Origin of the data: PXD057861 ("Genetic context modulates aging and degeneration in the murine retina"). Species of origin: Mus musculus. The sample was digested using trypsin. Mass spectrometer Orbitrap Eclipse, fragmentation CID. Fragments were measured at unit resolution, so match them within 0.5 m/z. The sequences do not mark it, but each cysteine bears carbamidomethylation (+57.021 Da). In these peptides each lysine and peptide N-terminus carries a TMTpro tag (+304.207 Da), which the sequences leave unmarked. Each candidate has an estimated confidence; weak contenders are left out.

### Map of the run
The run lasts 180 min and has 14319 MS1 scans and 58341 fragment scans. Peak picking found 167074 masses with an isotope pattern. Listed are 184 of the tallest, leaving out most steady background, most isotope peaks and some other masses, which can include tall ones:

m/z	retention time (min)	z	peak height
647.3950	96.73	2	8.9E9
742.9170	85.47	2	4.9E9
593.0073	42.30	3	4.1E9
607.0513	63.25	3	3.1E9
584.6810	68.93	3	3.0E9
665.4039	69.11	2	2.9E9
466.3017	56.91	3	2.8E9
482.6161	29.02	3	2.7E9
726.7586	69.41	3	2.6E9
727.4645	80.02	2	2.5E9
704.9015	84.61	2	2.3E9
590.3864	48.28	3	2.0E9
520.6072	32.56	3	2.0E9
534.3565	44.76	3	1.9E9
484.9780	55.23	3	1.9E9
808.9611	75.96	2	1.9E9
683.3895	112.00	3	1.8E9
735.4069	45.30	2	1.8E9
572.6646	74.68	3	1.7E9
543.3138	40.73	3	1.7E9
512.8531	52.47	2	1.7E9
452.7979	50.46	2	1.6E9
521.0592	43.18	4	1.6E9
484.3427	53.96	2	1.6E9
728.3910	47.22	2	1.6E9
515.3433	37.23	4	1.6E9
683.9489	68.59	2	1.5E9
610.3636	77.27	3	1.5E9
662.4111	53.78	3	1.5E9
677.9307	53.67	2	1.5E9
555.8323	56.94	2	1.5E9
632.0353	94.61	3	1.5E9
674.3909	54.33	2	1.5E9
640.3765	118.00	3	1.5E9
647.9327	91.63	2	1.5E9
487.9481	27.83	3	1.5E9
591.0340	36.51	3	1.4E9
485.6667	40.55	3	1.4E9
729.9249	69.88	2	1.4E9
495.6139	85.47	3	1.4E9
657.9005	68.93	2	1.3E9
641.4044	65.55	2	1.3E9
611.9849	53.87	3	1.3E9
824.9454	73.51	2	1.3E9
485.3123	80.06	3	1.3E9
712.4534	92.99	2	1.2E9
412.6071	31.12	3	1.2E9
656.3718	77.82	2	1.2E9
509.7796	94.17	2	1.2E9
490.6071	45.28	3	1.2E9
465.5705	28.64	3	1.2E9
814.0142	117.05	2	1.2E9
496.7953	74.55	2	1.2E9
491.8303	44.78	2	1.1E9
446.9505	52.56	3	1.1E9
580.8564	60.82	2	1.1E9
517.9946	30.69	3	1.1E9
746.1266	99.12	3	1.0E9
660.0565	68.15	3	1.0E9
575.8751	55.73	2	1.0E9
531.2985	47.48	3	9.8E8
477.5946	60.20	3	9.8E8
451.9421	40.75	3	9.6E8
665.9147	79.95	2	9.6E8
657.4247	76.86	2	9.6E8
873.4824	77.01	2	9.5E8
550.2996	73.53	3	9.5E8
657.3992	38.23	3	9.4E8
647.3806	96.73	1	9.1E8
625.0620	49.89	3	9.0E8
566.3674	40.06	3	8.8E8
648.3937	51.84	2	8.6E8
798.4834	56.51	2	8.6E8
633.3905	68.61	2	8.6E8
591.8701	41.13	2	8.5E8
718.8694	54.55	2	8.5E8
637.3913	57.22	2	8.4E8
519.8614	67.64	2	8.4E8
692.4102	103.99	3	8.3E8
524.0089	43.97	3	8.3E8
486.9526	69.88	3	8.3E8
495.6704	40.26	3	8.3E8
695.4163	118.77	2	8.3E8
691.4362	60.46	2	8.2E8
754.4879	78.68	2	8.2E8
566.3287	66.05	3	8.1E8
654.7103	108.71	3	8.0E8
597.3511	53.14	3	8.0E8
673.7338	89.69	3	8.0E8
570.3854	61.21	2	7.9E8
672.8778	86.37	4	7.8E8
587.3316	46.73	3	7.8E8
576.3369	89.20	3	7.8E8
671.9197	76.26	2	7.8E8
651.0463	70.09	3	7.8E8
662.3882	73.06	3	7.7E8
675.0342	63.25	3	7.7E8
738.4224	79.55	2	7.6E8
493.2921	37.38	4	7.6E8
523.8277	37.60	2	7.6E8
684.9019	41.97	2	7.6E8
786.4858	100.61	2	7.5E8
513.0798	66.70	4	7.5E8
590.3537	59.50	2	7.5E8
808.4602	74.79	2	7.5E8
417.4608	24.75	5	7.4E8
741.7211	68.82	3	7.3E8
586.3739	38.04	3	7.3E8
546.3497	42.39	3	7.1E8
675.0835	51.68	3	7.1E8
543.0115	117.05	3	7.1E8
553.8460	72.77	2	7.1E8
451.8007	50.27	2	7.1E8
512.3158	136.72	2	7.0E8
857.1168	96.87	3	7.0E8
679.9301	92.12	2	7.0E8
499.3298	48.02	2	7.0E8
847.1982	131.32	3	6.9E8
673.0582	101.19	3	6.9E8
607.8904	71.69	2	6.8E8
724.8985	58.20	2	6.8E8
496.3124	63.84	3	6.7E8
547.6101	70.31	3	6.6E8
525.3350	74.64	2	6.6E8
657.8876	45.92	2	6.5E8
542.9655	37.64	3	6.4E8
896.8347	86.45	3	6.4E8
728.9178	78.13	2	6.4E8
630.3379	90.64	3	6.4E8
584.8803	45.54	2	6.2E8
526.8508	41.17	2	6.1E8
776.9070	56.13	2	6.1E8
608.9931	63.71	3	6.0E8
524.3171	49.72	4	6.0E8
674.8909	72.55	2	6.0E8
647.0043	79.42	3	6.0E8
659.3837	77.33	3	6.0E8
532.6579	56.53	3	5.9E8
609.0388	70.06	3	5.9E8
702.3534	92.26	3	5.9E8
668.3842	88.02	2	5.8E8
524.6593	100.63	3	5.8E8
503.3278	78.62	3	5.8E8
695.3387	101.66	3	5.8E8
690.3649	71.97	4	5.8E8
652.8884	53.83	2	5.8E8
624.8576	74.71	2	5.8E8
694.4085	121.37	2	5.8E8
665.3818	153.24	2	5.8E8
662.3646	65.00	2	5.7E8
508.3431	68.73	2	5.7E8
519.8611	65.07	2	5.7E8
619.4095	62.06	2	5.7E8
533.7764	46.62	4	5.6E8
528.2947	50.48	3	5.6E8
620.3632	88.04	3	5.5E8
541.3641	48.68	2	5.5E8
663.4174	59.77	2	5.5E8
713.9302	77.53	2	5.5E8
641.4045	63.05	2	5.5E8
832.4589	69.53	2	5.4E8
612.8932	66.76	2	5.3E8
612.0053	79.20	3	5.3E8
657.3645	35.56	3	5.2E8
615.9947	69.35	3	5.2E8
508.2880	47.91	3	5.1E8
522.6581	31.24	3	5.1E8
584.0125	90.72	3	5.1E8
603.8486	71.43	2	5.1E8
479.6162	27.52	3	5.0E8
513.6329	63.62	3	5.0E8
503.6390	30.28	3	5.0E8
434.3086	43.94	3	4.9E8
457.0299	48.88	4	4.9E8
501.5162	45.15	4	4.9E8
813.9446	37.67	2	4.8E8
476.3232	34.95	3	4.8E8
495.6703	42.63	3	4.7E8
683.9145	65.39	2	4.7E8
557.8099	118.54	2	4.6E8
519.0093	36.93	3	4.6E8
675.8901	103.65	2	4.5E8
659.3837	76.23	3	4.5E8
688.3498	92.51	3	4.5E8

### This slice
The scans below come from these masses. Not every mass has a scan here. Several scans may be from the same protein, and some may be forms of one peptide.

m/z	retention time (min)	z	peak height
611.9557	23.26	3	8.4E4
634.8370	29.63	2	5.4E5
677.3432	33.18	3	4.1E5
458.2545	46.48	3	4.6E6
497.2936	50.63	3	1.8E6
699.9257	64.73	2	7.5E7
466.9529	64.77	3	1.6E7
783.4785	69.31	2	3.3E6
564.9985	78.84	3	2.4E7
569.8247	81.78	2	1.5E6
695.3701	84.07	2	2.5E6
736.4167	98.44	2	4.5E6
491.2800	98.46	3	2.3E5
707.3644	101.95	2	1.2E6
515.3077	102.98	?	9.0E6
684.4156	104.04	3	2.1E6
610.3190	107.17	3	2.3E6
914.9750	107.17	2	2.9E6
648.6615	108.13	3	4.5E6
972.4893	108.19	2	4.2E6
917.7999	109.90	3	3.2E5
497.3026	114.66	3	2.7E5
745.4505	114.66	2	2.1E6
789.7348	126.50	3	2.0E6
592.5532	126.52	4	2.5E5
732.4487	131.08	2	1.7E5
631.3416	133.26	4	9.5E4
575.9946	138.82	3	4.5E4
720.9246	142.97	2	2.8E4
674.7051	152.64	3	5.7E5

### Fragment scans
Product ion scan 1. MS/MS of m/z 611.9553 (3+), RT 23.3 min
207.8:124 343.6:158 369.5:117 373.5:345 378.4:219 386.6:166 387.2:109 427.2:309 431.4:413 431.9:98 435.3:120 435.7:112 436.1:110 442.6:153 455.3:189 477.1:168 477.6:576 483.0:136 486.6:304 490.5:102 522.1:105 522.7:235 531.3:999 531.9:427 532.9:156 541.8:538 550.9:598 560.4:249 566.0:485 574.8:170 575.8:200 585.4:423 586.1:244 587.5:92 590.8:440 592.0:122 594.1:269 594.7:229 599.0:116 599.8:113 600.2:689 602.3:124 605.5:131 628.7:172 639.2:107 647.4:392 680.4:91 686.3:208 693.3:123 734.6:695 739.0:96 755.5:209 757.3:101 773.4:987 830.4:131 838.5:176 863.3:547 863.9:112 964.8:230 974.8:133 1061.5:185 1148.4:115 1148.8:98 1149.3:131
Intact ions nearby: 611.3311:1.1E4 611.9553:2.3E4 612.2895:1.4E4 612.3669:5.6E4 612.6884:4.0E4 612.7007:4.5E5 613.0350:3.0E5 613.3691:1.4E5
Peak labels: y4 = 431.4 | y5 = 560.4 | y6 = 647.4 | y7 = 734.6 | y9²⁺ = 483.0 | y10 = 1061.5 | y10²⁺ = 531.3 | y11²⁺ = 574.8 | b3 = 686.3 | b4 = 773.4 | b4²⁺ = 387.2 | b6²⁺ = 486.6 | b7²⁺ = 550.9 | b8²⁺ = 594.7 | b13²⁺ = 830.4 | b4-H2O = 755.5 | b8-H2O²⁺ = 585.4
Best hit: HEDSPTESSEQGAR [0.99]

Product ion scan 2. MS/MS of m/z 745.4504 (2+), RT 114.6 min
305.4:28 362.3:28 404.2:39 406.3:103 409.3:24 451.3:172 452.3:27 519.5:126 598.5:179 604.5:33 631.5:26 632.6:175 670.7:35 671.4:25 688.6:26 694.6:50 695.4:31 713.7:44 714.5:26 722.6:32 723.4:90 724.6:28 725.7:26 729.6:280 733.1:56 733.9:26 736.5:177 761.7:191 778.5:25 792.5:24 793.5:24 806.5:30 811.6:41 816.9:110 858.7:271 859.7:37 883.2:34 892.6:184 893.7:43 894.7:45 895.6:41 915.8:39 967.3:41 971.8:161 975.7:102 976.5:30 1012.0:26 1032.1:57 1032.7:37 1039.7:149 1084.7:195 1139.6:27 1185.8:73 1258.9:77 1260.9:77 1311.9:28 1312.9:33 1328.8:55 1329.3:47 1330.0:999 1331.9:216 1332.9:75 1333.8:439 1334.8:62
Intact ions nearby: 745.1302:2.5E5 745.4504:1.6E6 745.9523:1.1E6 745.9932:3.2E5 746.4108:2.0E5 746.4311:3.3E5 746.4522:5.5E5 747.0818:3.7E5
Peak labels: y1 = 451.3 | y2 = 598.5 | y3 = 729.6 | y4 = 858.7 | y5 = 971.8 | y6 = 1084.7 | b1 = 406.3 | b2 = 519.5 | b3 = 632.6 | b4 = 761.7 | b5 = 892.6 | b6 = 1039.7 | a3 = 604.5 | precursor-H2O²⁺ = 736.5 | y1 13C = 452.3 | y4 13C = 859.7 | b5 13C = 893.7
Best hit: TLLEMFK [0.99]

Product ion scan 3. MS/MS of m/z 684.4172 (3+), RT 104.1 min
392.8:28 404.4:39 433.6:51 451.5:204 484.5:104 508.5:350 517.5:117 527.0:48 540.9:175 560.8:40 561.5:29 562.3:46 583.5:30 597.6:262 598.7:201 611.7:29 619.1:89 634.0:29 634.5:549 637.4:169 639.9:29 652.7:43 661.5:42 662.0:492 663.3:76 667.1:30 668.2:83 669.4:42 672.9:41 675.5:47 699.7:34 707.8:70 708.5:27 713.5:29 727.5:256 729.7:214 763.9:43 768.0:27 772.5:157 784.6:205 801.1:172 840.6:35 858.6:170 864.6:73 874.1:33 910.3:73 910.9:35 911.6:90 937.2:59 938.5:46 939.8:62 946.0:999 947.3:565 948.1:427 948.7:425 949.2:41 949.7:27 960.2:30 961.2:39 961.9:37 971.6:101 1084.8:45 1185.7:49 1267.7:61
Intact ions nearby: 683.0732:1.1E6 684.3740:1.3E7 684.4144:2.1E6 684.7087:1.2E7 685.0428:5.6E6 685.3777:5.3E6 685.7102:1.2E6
Relative to scan 2, this peptide measures about 561.34 Da heavier. Shared peaks include that scan's y1, y3, y4, y5 and y6.
Peak labels: y1 = 451.5 | y3 = 729.7 | y4 = 858.6 | y5 = 971.6 | y6 = 1084.8 | y7 = 1185.7 | b3²⁺ = 484.5 | b4²⁺ = 540.9 | b5²⁺ = 597.6 | b6²⁺ = 662.0 | b7²⁺ = 727.5 | b8²⁺ = 801.1 | a3 = 939.8
Best hit: KETLLEMFK [0.99]

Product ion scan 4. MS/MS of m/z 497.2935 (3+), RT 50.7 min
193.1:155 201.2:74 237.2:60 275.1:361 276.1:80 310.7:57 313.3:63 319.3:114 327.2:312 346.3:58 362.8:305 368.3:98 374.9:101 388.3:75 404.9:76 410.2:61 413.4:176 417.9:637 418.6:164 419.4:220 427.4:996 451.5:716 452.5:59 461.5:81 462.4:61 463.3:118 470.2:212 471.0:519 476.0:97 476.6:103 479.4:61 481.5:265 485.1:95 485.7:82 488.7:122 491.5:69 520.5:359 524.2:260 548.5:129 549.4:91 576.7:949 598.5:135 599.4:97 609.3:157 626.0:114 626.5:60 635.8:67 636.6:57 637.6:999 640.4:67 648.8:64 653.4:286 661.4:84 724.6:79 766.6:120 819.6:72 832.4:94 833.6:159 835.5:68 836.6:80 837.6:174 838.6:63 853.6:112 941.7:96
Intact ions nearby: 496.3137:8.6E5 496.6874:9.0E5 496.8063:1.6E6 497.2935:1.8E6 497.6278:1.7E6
Peak labels: y1 = 451.5 | y3 = 637.6 | y3²⁺ = 319.3 | y4 = 724.6 | y4²⁺ = 362.8 | b3 = 766.6 | b4 = 853.6 | b4²⁺ = 427.4 | b5²⁺ = 471.0 | b6²⁺ = 520.5 | b4-H2O²⁺ = 418.6 | y1 13C = 452.5
Best hit: QFWSSVK [0.85]

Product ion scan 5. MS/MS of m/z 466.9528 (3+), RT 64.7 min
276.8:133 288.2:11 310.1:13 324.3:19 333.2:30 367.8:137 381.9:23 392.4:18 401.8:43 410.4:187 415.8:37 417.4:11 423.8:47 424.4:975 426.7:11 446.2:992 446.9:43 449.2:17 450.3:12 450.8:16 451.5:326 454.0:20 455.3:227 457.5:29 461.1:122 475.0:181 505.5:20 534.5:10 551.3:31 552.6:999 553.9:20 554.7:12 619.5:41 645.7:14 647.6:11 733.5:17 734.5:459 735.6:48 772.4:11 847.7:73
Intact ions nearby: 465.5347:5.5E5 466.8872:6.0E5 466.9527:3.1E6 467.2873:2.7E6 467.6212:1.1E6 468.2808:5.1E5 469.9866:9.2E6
Peak labels: y1 = 451.5 | y2 = 552.6 | y2²⁺ = 276.8 | b2 = 505.5 | b3 = 619.5 | b4 = 734.5 | b4²⁺ = 367.8 | b5 = 847.7 | b5²⁺ = 424.4 | b6²⁺ = 475.0 | y4-H2O²⁺ = 381.9 | precursor-H2O³⁺ = 461.1 | b4 13C = 735.6
Best hit: SLNDITK [0.99]

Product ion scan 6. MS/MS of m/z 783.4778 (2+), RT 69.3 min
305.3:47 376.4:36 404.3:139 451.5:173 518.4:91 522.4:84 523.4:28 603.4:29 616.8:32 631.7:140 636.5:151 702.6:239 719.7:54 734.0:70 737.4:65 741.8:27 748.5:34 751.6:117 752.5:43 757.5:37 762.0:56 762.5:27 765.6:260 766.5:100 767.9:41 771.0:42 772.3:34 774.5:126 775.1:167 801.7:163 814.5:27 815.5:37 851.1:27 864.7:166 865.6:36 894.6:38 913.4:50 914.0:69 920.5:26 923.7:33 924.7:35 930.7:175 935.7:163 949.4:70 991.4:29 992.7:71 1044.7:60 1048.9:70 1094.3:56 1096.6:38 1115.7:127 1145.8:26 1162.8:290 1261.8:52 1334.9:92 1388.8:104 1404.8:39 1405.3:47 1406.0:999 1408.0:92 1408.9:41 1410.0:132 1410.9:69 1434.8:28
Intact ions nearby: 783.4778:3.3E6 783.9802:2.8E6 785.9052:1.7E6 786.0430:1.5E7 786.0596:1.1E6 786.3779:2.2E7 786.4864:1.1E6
Peak labels: y1 = 451.5 | y2 = 522.4 | y3 = 636.5 | y4 = 765.6 | y5 = 864.7 | y6 = 935.7 | y7 = 1048.9 | y8 = 1162.8 | b1 = 404.3 | b2 = 518.4 | b3 = 631.7 | b4 = 702.6 | b5 = 801.7 | b6 = 930.7 | b7 = 1044.7 | b8 = 1115.7 | y4-NH3 = 748.5 | y8-NH3 = 1145.8 | a1 = 376.4 | precursor-H2O²⁺ = 774.5 | y2 13C = 523.4 | y4 13C = 766.5 | y5 13C = 865.6
Best hit: VNLAVENAK [0.99]

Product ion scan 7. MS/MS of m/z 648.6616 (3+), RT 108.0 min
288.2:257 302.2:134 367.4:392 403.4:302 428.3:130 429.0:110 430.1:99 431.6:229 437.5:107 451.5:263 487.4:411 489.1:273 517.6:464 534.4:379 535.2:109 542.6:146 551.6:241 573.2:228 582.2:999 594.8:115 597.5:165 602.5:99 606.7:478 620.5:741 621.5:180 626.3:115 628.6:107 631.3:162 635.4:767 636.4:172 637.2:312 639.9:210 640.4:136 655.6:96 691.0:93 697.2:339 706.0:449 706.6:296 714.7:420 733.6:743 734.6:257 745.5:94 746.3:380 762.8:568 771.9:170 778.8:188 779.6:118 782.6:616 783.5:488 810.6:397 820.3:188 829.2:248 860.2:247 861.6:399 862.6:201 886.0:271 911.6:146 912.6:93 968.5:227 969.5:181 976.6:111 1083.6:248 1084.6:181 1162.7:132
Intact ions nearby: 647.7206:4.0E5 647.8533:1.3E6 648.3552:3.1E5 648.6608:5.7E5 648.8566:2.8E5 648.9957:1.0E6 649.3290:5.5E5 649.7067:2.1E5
Peak labels: y2 = 288.2 | y3 = 403.4 | y4 = 534.4 | y5 = 635.4 | y6 = 782.6 | y7 = 911.6 | y8 = 968.5 | y9 = 1083.6 | y9²⁺ = 542.6 | y10²⁺ = 606.7 | b3 = 620.5 | b4 = 733.6 | b5 = 861.6 | b6 = 976.6 | b7²⁺ = 517.6 | b8 = 1162.7 | b8²⁺ = 582.2 | b9²⁺ = 655.6 | b10²⁺ = 706.0 | b12²⁺ = 829.2 | y10-H2O²⁺ = 597.5 | b3-H2O = 602.5 | b8-H2O²⁺ = 573.2 | b10-H2O²⁺ = 697.2 | y13²⁺ or b11-H2O²⁺ = 762.8 | y4 13C = 535.2 | b3 13C = 621.5 | y5 13C = 636.4 | b4 13C = 734.6 | b5 13C = 862.6 | y7 13C = 912.6 | y9 13C = 1084.6
Best hit: DSLLQDGEFTMDLR [0.99]

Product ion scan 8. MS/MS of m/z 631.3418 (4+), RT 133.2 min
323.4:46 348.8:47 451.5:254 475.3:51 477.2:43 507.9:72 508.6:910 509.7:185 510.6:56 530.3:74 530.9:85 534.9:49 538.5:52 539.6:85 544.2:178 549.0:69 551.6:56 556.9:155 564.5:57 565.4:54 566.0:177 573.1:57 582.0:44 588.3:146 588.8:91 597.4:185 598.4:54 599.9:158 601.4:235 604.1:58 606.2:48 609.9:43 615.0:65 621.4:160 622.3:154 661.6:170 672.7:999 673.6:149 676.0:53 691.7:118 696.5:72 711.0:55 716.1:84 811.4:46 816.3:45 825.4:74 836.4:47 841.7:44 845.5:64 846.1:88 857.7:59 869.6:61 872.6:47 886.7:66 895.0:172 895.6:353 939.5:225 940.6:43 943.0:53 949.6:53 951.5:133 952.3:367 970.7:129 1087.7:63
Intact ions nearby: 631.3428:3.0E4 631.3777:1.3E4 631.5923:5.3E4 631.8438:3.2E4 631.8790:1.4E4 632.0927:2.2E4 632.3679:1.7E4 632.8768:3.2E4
Peak labels: y1 = 451.5 | y2 = 508.6 | y3 = 621.4 | b2 = 597.4 | b3 = 696.5 | b5 = 939.5 | b8²⁺ = 672.7 | b9²⁺ = 716.1 | b11²⁺ = 845.5 | b12²⁺ = 895.0 | b13²⁺ = 951.5 | y2 13C = 509.7 | b2 13C = 598.4 | b5 13C = 940.6
Best hit: YEVQDFQESMQVLLGK [0.90]

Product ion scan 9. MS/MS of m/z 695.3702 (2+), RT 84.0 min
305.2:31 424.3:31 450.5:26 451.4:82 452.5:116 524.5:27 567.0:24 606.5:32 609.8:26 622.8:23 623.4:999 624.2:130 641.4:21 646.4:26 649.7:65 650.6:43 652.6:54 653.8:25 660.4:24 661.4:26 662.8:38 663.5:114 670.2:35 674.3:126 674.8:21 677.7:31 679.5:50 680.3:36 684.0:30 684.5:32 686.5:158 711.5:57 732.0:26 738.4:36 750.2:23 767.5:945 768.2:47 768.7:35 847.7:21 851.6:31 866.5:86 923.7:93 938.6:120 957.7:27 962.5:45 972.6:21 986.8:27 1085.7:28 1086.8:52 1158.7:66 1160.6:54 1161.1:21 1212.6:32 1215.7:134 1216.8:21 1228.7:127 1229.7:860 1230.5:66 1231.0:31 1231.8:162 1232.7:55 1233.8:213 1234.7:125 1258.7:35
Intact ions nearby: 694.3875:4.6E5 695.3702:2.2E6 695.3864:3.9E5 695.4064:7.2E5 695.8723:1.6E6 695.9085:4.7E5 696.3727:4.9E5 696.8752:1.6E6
Peak labels: y4 = 524.5 | y5 = 623.4 | y6 = 738.4 | y7 = 851.6 | y8 = 938.6 | b1 = 452.5 | b3 = 652.6 | b4 = 767.5 | b5 = 866.5 | b6 = 923.7 | b7 = 1086.8 | b8 = 1215.7 | y5-NH3 = 606.5 | precursor-H2O²⁺ = 686.5 | b8 13C = 1216.8
Best hit: FSIDVGYER [0.99]

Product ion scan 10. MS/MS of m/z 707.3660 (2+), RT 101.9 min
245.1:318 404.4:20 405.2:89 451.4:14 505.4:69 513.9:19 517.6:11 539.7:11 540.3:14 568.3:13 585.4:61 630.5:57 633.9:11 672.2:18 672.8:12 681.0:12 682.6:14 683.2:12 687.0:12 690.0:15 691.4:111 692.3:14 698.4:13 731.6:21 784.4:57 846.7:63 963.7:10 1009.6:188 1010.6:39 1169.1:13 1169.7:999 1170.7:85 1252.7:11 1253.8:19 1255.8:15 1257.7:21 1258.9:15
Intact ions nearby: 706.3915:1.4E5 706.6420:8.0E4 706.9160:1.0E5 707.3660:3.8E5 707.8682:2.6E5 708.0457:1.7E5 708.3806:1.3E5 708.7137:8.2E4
Peak labels: y2 = 245.1 | y3 = 405.2 | y6 = 784.4 | b1 = 404.4 | b3 = 630.5 | b4 = 731.6 | b5 = 846.7 | b6 = 1009.6 | b7 = 1169.7 | b7 13C = 1170.7
Best hit: VLITDYCPE [0.99]

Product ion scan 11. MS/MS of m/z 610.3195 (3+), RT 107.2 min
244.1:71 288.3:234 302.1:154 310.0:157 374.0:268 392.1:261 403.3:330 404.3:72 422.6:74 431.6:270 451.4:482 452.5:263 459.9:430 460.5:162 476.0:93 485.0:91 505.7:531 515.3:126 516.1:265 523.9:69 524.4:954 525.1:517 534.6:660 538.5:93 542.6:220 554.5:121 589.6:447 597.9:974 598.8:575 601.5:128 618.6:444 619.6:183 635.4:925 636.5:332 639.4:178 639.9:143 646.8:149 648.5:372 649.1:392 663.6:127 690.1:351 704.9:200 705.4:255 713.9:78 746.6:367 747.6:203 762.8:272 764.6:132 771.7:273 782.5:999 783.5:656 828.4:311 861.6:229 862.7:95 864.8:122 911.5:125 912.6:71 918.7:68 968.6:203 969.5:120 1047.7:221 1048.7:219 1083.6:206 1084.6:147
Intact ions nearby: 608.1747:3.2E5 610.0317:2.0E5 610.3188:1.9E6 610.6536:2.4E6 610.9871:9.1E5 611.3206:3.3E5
Relative to scan 7, the neutral mass is about 115.03 Da lighter. Recurring here: that scan's y3, y4, y5, y6, y7, y8, y9 and y9²⁺. Shifted by that mass, divided by the ion's charge: that scan's b4 to 618.6 (b3 here), b5 to 746.6 (b4 here), b6 to 861.6 (b5 here), b7²⁺ to 459.9 (b6²⁺ here), b8 to 1047.7 (b7 here).
Peak labels: y2 = 288.3 | y3 = 403.3 | y4 = 534.6 | y5 = 635.4 | y6 = 782.5 | y6²⁺ = 392.1 | y7 = 911.5 | y8 = 968.6 | y8²⁺ = 485.0 | y9 = 1083.6 | y9²⁺ = 542.6 | b3 = 618.6 | b4 = 746.6 | b5 = 861.6 | b6 = 918.7 | b6²⁺ = 459.9 | b7 = 1047.7 | b7²⁺ = 524.4 | b8²⁺ = 597.9 | b9²⁺ = 648.5 | b10²⁺ = 713.9 | b11²⁺ = 771.7 | b12²⁺ = 828.4 | y6-H2O = 764.6 | y8-H2O²⁺ = 476.0 | y3 13C = 404.3 | b3 13C = 619.6 | y5 13C = 636.5 | b4 13C = 747.6 | y6 13C = 783.5 | b5 13C = 862.7 | y7 13C = 912.6 | y8 13C = 969.5 | y9 13C = 1084.6
Best hit: SLLQDGEFTMDLR [0.99]

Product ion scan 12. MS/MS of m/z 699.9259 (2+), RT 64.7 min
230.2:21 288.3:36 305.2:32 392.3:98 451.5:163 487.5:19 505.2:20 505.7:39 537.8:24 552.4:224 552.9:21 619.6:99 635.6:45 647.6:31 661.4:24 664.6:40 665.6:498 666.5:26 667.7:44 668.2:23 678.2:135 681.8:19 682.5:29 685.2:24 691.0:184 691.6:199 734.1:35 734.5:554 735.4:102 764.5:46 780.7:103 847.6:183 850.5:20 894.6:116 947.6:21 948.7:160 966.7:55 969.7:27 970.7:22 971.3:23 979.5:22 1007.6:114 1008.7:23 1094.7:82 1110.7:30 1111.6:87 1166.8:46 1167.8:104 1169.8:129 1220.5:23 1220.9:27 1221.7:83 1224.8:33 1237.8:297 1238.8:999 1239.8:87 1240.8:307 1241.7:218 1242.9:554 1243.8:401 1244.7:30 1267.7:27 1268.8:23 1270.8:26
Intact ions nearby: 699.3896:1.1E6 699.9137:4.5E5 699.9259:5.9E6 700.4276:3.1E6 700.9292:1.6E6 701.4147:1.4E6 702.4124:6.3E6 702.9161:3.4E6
Same neutral mass as scan 5, at another charge and at about the same time. The peaks in common include scan 5's b3, b4, b5, y1 and y2.
Peak labels: y1 = 451.5 | y2 = 552.4 | y3 = 665.6 | y4 = 780.7 | y5 = 894.6 | y6 = 1007.6 | b1 = 392.3 | b3 = 619.6 | b4 = 734.5 | b5 = 847.6 | b6 = 948.7 | y3-H2O = 647.6 | b2-H2O = 487.5 | precursor-H2O²⁺ = 691.0 | y3 13C = 666.5 | b4 13C = 735.4 | y6 13C = 1008.7
Best hit: SLNDITK [0.99]

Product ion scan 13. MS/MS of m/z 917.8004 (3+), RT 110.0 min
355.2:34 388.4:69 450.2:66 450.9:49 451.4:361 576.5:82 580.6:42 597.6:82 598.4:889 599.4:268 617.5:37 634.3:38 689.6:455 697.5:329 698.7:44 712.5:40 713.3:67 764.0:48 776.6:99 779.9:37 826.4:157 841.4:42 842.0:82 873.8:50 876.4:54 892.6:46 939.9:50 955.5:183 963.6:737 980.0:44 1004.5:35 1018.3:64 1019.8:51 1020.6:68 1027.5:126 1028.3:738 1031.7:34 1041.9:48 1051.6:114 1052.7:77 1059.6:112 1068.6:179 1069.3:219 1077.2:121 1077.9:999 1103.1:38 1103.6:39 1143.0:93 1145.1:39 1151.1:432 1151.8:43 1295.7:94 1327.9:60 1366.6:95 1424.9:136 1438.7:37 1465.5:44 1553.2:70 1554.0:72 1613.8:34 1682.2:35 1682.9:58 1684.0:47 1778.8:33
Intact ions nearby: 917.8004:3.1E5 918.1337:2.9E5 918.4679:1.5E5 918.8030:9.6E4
Peak labels: y1 = 451.4 | y2 = 598.4 | y3 = 697.5 | y4 = 826.4 | y5 = 955.5 | y8 = 1327.9 | y16²⁺ = 1145.1 | b3 = 576.5 | b4 = 689.6 | b5 = 776.6 | b7 = 1051.6 | b9 = 1295.7 | b10 = 1424.9 | b12 = 1682.9 | b14²⁺ = 963.6 | b15²⁺ = 1028.3 | b16²⁺ = 1077.9 | b17²⁺ = 1151.1 | y9-H2O = 1438.7 | b16-H2O²⁺ = 1068.6 | b12²⁺ or y11-H2O²⁺ = 842.0 | y2 13C = 599.4 | y3 13C = 698.7 | b7 13C = 1052.7 | b12 13C = 1684.0
Best hit: ASLLSFQDEEEENEEVFK [0.99]

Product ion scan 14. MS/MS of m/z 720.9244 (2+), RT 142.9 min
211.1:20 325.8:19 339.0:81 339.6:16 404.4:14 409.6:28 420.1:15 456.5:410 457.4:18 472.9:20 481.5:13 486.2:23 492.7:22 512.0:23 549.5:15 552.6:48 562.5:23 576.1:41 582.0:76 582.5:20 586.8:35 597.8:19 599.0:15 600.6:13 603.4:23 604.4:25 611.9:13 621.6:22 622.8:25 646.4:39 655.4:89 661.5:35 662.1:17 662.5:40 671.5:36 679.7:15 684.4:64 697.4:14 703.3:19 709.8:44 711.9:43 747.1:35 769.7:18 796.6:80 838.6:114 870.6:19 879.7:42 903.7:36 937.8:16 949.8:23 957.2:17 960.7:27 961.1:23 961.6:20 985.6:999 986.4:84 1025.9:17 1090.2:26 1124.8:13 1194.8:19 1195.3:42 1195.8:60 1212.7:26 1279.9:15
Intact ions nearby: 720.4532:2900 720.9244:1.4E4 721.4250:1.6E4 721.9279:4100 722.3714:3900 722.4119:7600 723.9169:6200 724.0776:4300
Peak labels: y4 = 456.5 | y5 = 603.4 | y7 = 879.7 | b3 = 562.5 | b5 = 838.6 | b6 = 985.6 | b8 = 1195.8 | y4 13C = 457.4
Best hit: GVTYLFPIQV [0.25]

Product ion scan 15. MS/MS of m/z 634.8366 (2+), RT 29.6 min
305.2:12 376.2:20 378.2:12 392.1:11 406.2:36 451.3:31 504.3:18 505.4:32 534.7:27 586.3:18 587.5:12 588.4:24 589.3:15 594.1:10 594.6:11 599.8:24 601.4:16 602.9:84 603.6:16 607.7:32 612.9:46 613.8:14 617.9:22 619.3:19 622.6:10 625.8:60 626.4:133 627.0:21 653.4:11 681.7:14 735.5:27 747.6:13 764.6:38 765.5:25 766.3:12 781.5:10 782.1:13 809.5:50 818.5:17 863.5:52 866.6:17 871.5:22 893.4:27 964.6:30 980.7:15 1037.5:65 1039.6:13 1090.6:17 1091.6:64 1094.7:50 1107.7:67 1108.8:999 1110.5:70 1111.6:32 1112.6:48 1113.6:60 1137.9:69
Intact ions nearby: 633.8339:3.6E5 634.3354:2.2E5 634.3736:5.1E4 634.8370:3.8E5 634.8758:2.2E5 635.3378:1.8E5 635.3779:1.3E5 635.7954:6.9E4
Peak labels: y5 = 588.4 | y6 = 735.5 | y7 = 863.5 | b1 = 406.2 | b4 = 809.5 | b5 = 866.6 | b7 = 1094.7
Best hit: TQFQGNNR [0.90]

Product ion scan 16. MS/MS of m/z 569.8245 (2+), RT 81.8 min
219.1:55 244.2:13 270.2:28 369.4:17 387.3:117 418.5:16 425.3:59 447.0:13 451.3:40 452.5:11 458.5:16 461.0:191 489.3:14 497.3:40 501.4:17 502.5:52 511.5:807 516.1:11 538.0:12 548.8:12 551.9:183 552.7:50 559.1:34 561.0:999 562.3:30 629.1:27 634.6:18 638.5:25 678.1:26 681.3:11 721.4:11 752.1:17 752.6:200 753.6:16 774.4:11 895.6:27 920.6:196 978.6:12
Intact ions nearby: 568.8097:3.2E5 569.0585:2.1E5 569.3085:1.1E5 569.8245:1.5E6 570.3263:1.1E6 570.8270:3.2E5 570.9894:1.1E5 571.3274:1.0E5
Peak labels: y2 = 219.1 | y4 = 387.3 | b3 = 638.5 | b4 = 752.6 | b6 = 920.6 | precursor-H2O²⁺ = 561.0 | b4 13C = 753.6
Best hit: IGYNPATV [0.95]

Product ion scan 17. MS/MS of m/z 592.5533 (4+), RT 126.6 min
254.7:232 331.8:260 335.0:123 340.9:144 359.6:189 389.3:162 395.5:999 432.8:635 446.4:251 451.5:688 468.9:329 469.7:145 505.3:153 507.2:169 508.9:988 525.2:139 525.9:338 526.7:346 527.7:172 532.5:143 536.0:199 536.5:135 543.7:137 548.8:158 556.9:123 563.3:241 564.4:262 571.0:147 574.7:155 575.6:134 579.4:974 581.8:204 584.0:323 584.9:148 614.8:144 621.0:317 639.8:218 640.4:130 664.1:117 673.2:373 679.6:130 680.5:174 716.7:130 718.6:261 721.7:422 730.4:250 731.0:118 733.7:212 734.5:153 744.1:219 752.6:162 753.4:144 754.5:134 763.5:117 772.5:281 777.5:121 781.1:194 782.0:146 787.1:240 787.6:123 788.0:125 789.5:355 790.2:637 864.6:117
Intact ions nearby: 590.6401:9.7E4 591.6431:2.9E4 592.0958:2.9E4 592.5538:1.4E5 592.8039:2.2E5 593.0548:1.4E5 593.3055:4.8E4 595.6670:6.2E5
Peak labels: y1 = 451.5 | y4 = 680.5 | y10²⁺ = 716.7 | y11²⁺ = 790.2 | b2 = 532.5 | b3 = 718.6 | b4 = 789.5 | b8²⁺ = 673.2 | b9²⁺ = 730.4 | b10²⁺ = 787.1 | b4-NH3 = 772.5 | b9-H2O²⁺ = 721.7
Best hit: LNWAFNMYDLDGDGK [0.99]

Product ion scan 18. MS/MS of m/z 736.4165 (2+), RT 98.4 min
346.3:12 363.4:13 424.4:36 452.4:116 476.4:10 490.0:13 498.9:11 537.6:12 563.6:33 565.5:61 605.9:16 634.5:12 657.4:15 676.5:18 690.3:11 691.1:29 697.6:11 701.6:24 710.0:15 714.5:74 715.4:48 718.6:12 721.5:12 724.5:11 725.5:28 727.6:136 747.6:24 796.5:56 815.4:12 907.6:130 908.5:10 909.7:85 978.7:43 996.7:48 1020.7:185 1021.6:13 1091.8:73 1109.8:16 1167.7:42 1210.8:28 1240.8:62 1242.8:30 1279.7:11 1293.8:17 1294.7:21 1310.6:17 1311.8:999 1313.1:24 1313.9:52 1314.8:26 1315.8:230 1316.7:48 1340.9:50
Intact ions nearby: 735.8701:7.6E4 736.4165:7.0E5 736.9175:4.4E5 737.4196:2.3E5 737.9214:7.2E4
Peak labels: y4 = 476.4 | y5 = 563.6 | y7 = 747.6 | y8 = 907.6 | y9 = 1020.7 | b1 = 452.4 | b2 = 565.5 | b3 = 725.5 | b4 = 796.5 | b5 = 909.7 | b6 = 996.7 | b7 = 1109.8 | b8 = 1210.8 | b6-H2O = 978.7 | b7-H2O = 1091.8 | a1 = 424.4 | precursor-H2O²⁺ = 727.6 | y8 13C = 908.5 | y9 13C = 1021.6
Best hit: FICALSITSR [0.99]

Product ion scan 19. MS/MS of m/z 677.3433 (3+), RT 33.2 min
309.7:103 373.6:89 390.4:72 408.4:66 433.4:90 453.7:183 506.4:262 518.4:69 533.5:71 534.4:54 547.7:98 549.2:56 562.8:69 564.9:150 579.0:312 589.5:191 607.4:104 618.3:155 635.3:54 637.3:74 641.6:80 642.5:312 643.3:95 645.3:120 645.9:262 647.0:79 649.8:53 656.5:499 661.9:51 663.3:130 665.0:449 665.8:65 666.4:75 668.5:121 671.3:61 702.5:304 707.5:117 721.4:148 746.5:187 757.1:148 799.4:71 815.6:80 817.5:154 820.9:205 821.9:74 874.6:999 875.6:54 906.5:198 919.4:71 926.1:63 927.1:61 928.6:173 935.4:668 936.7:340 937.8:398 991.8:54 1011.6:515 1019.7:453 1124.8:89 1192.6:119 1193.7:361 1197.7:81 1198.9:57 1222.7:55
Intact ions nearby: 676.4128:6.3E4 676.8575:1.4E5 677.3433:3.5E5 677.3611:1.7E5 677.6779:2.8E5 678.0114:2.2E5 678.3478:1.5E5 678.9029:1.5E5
Peak labels: y3 = 390.4 | y4 = 518.4 | y5 = 589.5 | y6 = 702.5 | y7 = 817.5 | y8 = 874.6 | y9 = 1011.6 | y9²⁺ = 506.4 | y10 = 1124.8 | y10²⁺ = 562.8 | b1 = 433.4 | b3 = 618.3 | b4 = 746.5 | b5 = 906.5 | b6 = 1019.7 | b7²⁺ = 579.0 | b8²⁺ = 607.4 | b9²⁺ = 665.0 | b10²⁺ = 721.4 | b11²⁺ = 757.1 | b12²⁺ = 820.9 | b14²⁺ = 928.6 | y8 13C = 875.6
Best hit: QNAQCLHGDIAQSQR [0.99]

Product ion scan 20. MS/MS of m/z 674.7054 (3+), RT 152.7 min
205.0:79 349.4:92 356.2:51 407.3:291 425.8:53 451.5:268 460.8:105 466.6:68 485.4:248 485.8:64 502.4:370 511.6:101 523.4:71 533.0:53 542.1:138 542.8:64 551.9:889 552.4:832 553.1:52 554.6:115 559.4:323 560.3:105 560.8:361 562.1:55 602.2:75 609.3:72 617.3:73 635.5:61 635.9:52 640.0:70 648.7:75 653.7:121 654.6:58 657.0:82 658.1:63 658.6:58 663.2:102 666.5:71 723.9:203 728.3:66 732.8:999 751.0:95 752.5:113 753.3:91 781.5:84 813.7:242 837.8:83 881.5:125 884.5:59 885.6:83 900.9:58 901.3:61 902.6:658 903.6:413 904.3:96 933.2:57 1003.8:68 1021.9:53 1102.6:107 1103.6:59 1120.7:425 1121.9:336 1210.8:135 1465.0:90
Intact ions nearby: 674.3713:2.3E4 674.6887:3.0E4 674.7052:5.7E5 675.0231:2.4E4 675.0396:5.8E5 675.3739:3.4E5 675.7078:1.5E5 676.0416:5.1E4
Peak labels: y3 = 349.4 | y5 = 559.4 | y10 = 1102.6 | b4 = 752.5 | b6²⁺ = 460.8 | b7²⁺ = 511.6 | b8 = 1120.7 | b8²⁺ = 560.8 | b9²⁺ = 609.3 | b11²⁺ = 732.8 | b13²⁺ = 837.8 | y8-H2O = 884.5 | b8-H2O²⁺ = 551.9 | y8 or b6-H2O = 902.6 | y5 13C = 560.3 | b8 13C = 1121.9
Best hit: IGYNPATVPFVPISGW [0.99]

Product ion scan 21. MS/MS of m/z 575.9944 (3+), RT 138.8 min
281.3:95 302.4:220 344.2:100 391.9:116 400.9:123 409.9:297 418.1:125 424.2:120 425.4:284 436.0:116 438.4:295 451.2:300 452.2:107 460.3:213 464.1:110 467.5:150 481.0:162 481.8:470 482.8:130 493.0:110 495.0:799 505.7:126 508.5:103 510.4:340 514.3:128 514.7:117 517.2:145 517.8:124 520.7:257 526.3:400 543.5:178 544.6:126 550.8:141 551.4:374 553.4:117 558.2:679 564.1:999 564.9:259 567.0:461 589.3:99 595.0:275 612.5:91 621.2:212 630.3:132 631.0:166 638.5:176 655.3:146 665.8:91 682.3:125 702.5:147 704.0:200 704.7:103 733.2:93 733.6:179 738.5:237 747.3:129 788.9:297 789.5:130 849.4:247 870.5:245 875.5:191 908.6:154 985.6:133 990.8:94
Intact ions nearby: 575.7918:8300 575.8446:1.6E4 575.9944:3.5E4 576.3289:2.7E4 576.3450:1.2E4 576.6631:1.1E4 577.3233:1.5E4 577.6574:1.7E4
Peak labels: y7 = 738.5 | y9 = 908.6 | b3 = 589.3 | b6 = 875.5 | b7²⁺ = 495.0 | b8²⁺ = 551.4 | b9²⁺ = 595.0 | b10²⁺ = 630.3 | b11²⁺ = 704.0 | b12²⁺ = 747.3
Best hit: LGNTQGIISAFSTI [0.90]

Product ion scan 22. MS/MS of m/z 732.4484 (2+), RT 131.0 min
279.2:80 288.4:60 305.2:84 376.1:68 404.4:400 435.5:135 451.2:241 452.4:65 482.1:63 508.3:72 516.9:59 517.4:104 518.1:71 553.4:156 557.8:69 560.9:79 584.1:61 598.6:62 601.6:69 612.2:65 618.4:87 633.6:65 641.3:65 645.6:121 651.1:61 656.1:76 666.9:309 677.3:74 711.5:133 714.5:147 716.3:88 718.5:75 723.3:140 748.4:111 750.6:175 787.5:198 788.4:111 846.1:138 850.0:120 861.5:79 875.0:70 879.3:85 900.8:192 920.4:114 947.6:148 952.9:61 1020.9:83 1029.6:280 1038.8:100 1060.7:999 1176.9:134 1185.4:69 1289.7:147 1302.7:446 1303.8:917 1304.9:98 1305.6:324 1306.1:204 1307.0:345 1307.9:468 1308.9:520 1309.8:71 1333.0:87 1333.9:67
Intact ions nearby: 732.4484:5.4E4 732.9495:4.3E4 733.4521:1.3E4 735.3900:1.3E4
Peak labels: y2 = 288.4 | y3 = 435.5 | y6 = 748.4 | y8 = 947.6 | y9 = 1060.7 | b1 = 404.4 | b2 = 517.4 | b3 = 645.6 | b5 = 787.5 | b6 = 900.8 | b7 = 1029.6 | b8 = 1176.9 | b9 = 1289.7 | precursor-H2O²⁺ = 723.3 | b5 13C = 788.4
Best hit: VLQAALEFIR [0.99]

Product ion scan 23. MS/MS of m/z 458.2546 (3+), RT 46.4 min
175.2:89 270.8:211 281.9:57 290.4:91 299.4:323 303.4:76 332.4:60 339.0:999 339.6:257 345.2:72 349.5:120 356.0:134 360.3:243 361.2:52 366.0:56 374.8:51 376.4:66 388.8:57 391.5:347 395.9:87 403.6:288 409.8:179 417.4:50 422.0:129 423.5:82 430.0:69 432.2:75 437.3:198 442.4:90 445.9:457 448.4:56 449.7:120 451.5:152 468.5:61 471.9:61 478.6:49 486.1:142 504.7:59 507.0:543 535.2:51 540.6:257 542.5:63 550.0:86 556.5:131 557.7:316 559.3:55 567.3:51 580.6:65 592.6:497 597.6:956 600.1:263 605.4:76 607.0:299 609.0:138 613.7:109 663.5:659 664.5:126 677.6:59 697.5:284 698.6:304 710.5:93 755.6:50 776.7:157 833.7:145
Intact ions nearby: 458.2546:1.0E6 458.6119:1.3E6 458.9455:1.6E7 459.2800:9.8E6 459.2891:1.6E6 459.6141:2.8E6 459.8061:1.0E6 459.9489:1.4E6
Peak labels: y1 = 175.2 | y2 = 290.4 | y3 = 403.6 | y4 = 540.6 | y5 = 597.6 | y5²⁺ = 299.4 | y6 = 710.5 | y6²⁺ = 356.0 | y7²⁺ = 391.5 | b1 = 376.4 | b3 = 592.6 | b4 = 663.5 | b5 = 776.7 | b6 = 833.7 | b7²⁺ = 486.1 | b8²⁺ = 542.5 | b9²⁺ = 600.1 | b4 13C = 664.5
Best hit: ATDAIGHLDR [0.99]

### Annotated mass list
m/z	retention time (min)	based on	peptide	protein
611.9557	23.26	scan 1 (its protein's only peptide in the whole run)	HEDSPTESSEQGAR	Ppp1r13b (rests on one peptide)
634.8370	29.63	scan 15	TQFQGNNR	Obp1a
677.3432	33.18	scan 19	QNAQCLHGDIAQSQR	Ddx50
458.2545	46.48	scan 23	ATDAIGHLDR	Ilf3
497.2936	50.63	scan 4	QFWSSVK	Paxbp1
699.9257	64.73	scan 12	SLNDITK	Atp5po
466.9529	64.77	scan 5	SLNDITK	Atp5po
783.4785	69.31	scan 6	VNLAVENAK	Aldh9a1
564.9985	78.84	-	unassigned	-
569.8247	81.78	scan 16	IGYNPATV	Eef1a2
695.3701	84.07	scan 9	FSIDVGYER	Actr3
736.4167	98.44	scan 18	FICALSITSR	Vsnl1
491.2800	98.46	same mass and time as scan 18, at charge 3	FICALSITSR	Vsnl1
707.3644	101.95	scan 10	VLITDYCPE	Obp1a
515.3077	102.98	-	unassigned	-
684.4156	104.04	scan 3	KETLLEMFK	Tars1
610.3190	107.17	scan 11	SLLQDGEFTMDLR	Pfn1
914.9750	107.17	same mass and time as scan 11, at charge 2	SLLQDGEFTMDLR	Pfn1
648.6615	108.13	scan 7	DSLLQDGEFTMDLR	Pfn1
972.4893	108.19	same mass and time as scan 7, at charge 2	DSLLQDGEFTMDLR	Pfn1
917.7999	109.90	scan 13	ASLLSFQDEEEENEEVFK	Paxbp1
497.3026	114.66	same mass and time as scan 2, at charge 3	TLLEMFK	Tars1 (or a close relative)
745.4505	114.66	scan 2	TLLEMFK	Tars1 (or a close relative)
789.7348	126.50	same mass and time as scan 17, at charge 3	LNWAFNMYDLDGDGK	Vsnl1
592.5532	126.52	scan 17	LNWAFNMYDLDGDGK	Vsnl1
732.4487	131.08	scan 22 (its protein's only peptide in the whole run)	VLQAALEFIR	Lyst (rests on one peptide)
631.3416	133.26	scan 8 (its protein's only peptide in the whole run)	YEVQDFQESMQVLLGK	Akap9 (rests on one peptide)
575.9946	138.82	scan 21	LGNTQGIISAFSTI	Atp5po
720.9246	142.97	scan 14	GVTYLFPIQV (only a guess)	Ddx50, if the peptide is right
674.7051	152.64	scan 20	IGYNPATVPFVPISGW	Eef1a2

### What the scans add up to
- Scans 2 and 3: 2 peptides of Threonine--tRNA ligase 1, cytoplasmic (Tars1, Q9D0R2). These scans cover residues 222-230 of its 722 residues. 1 of the peptides could also come from a close relative.
- Scans 4 and 13: 2 peptides of PAX3- and PAX7-binding protein 1 (Paxbp1, P58501). These scans cover residues 106-123 and 774-780 of its 919 residues.
- Scans 5, 12 and 21: 2 peptides of ATP synthase peripheral stalk subunit OSCP, mitochondrial (Atp5po, Q9DB20). These scans cover residues 91-97 and 118-131 of its 213 residues.
- Scans 7 and 11: 2 peptides of Profilin-1 (Pfn1, P62962). These scans cover residues 76-89 of its 140 residues.
- Scans 10 and 15: 2 peptides of Odorant-binding protein 1a (Obp1a, Q9D3H2). These scans cover residues 87-94 and 155-163 of its 163 residues.
- Scans 16 and 20: 2 peptides of Elongation factor 1-alpha 2 (Eef1a2, P62631). These scans cover residues 181-196 of its 463 residues.
- Scans 17 and 18: 2 peptides of Visinin-like protein 1 (Vsnl1, P62761). These scans cover residues 85-94 and 101-115 of its 191 residues.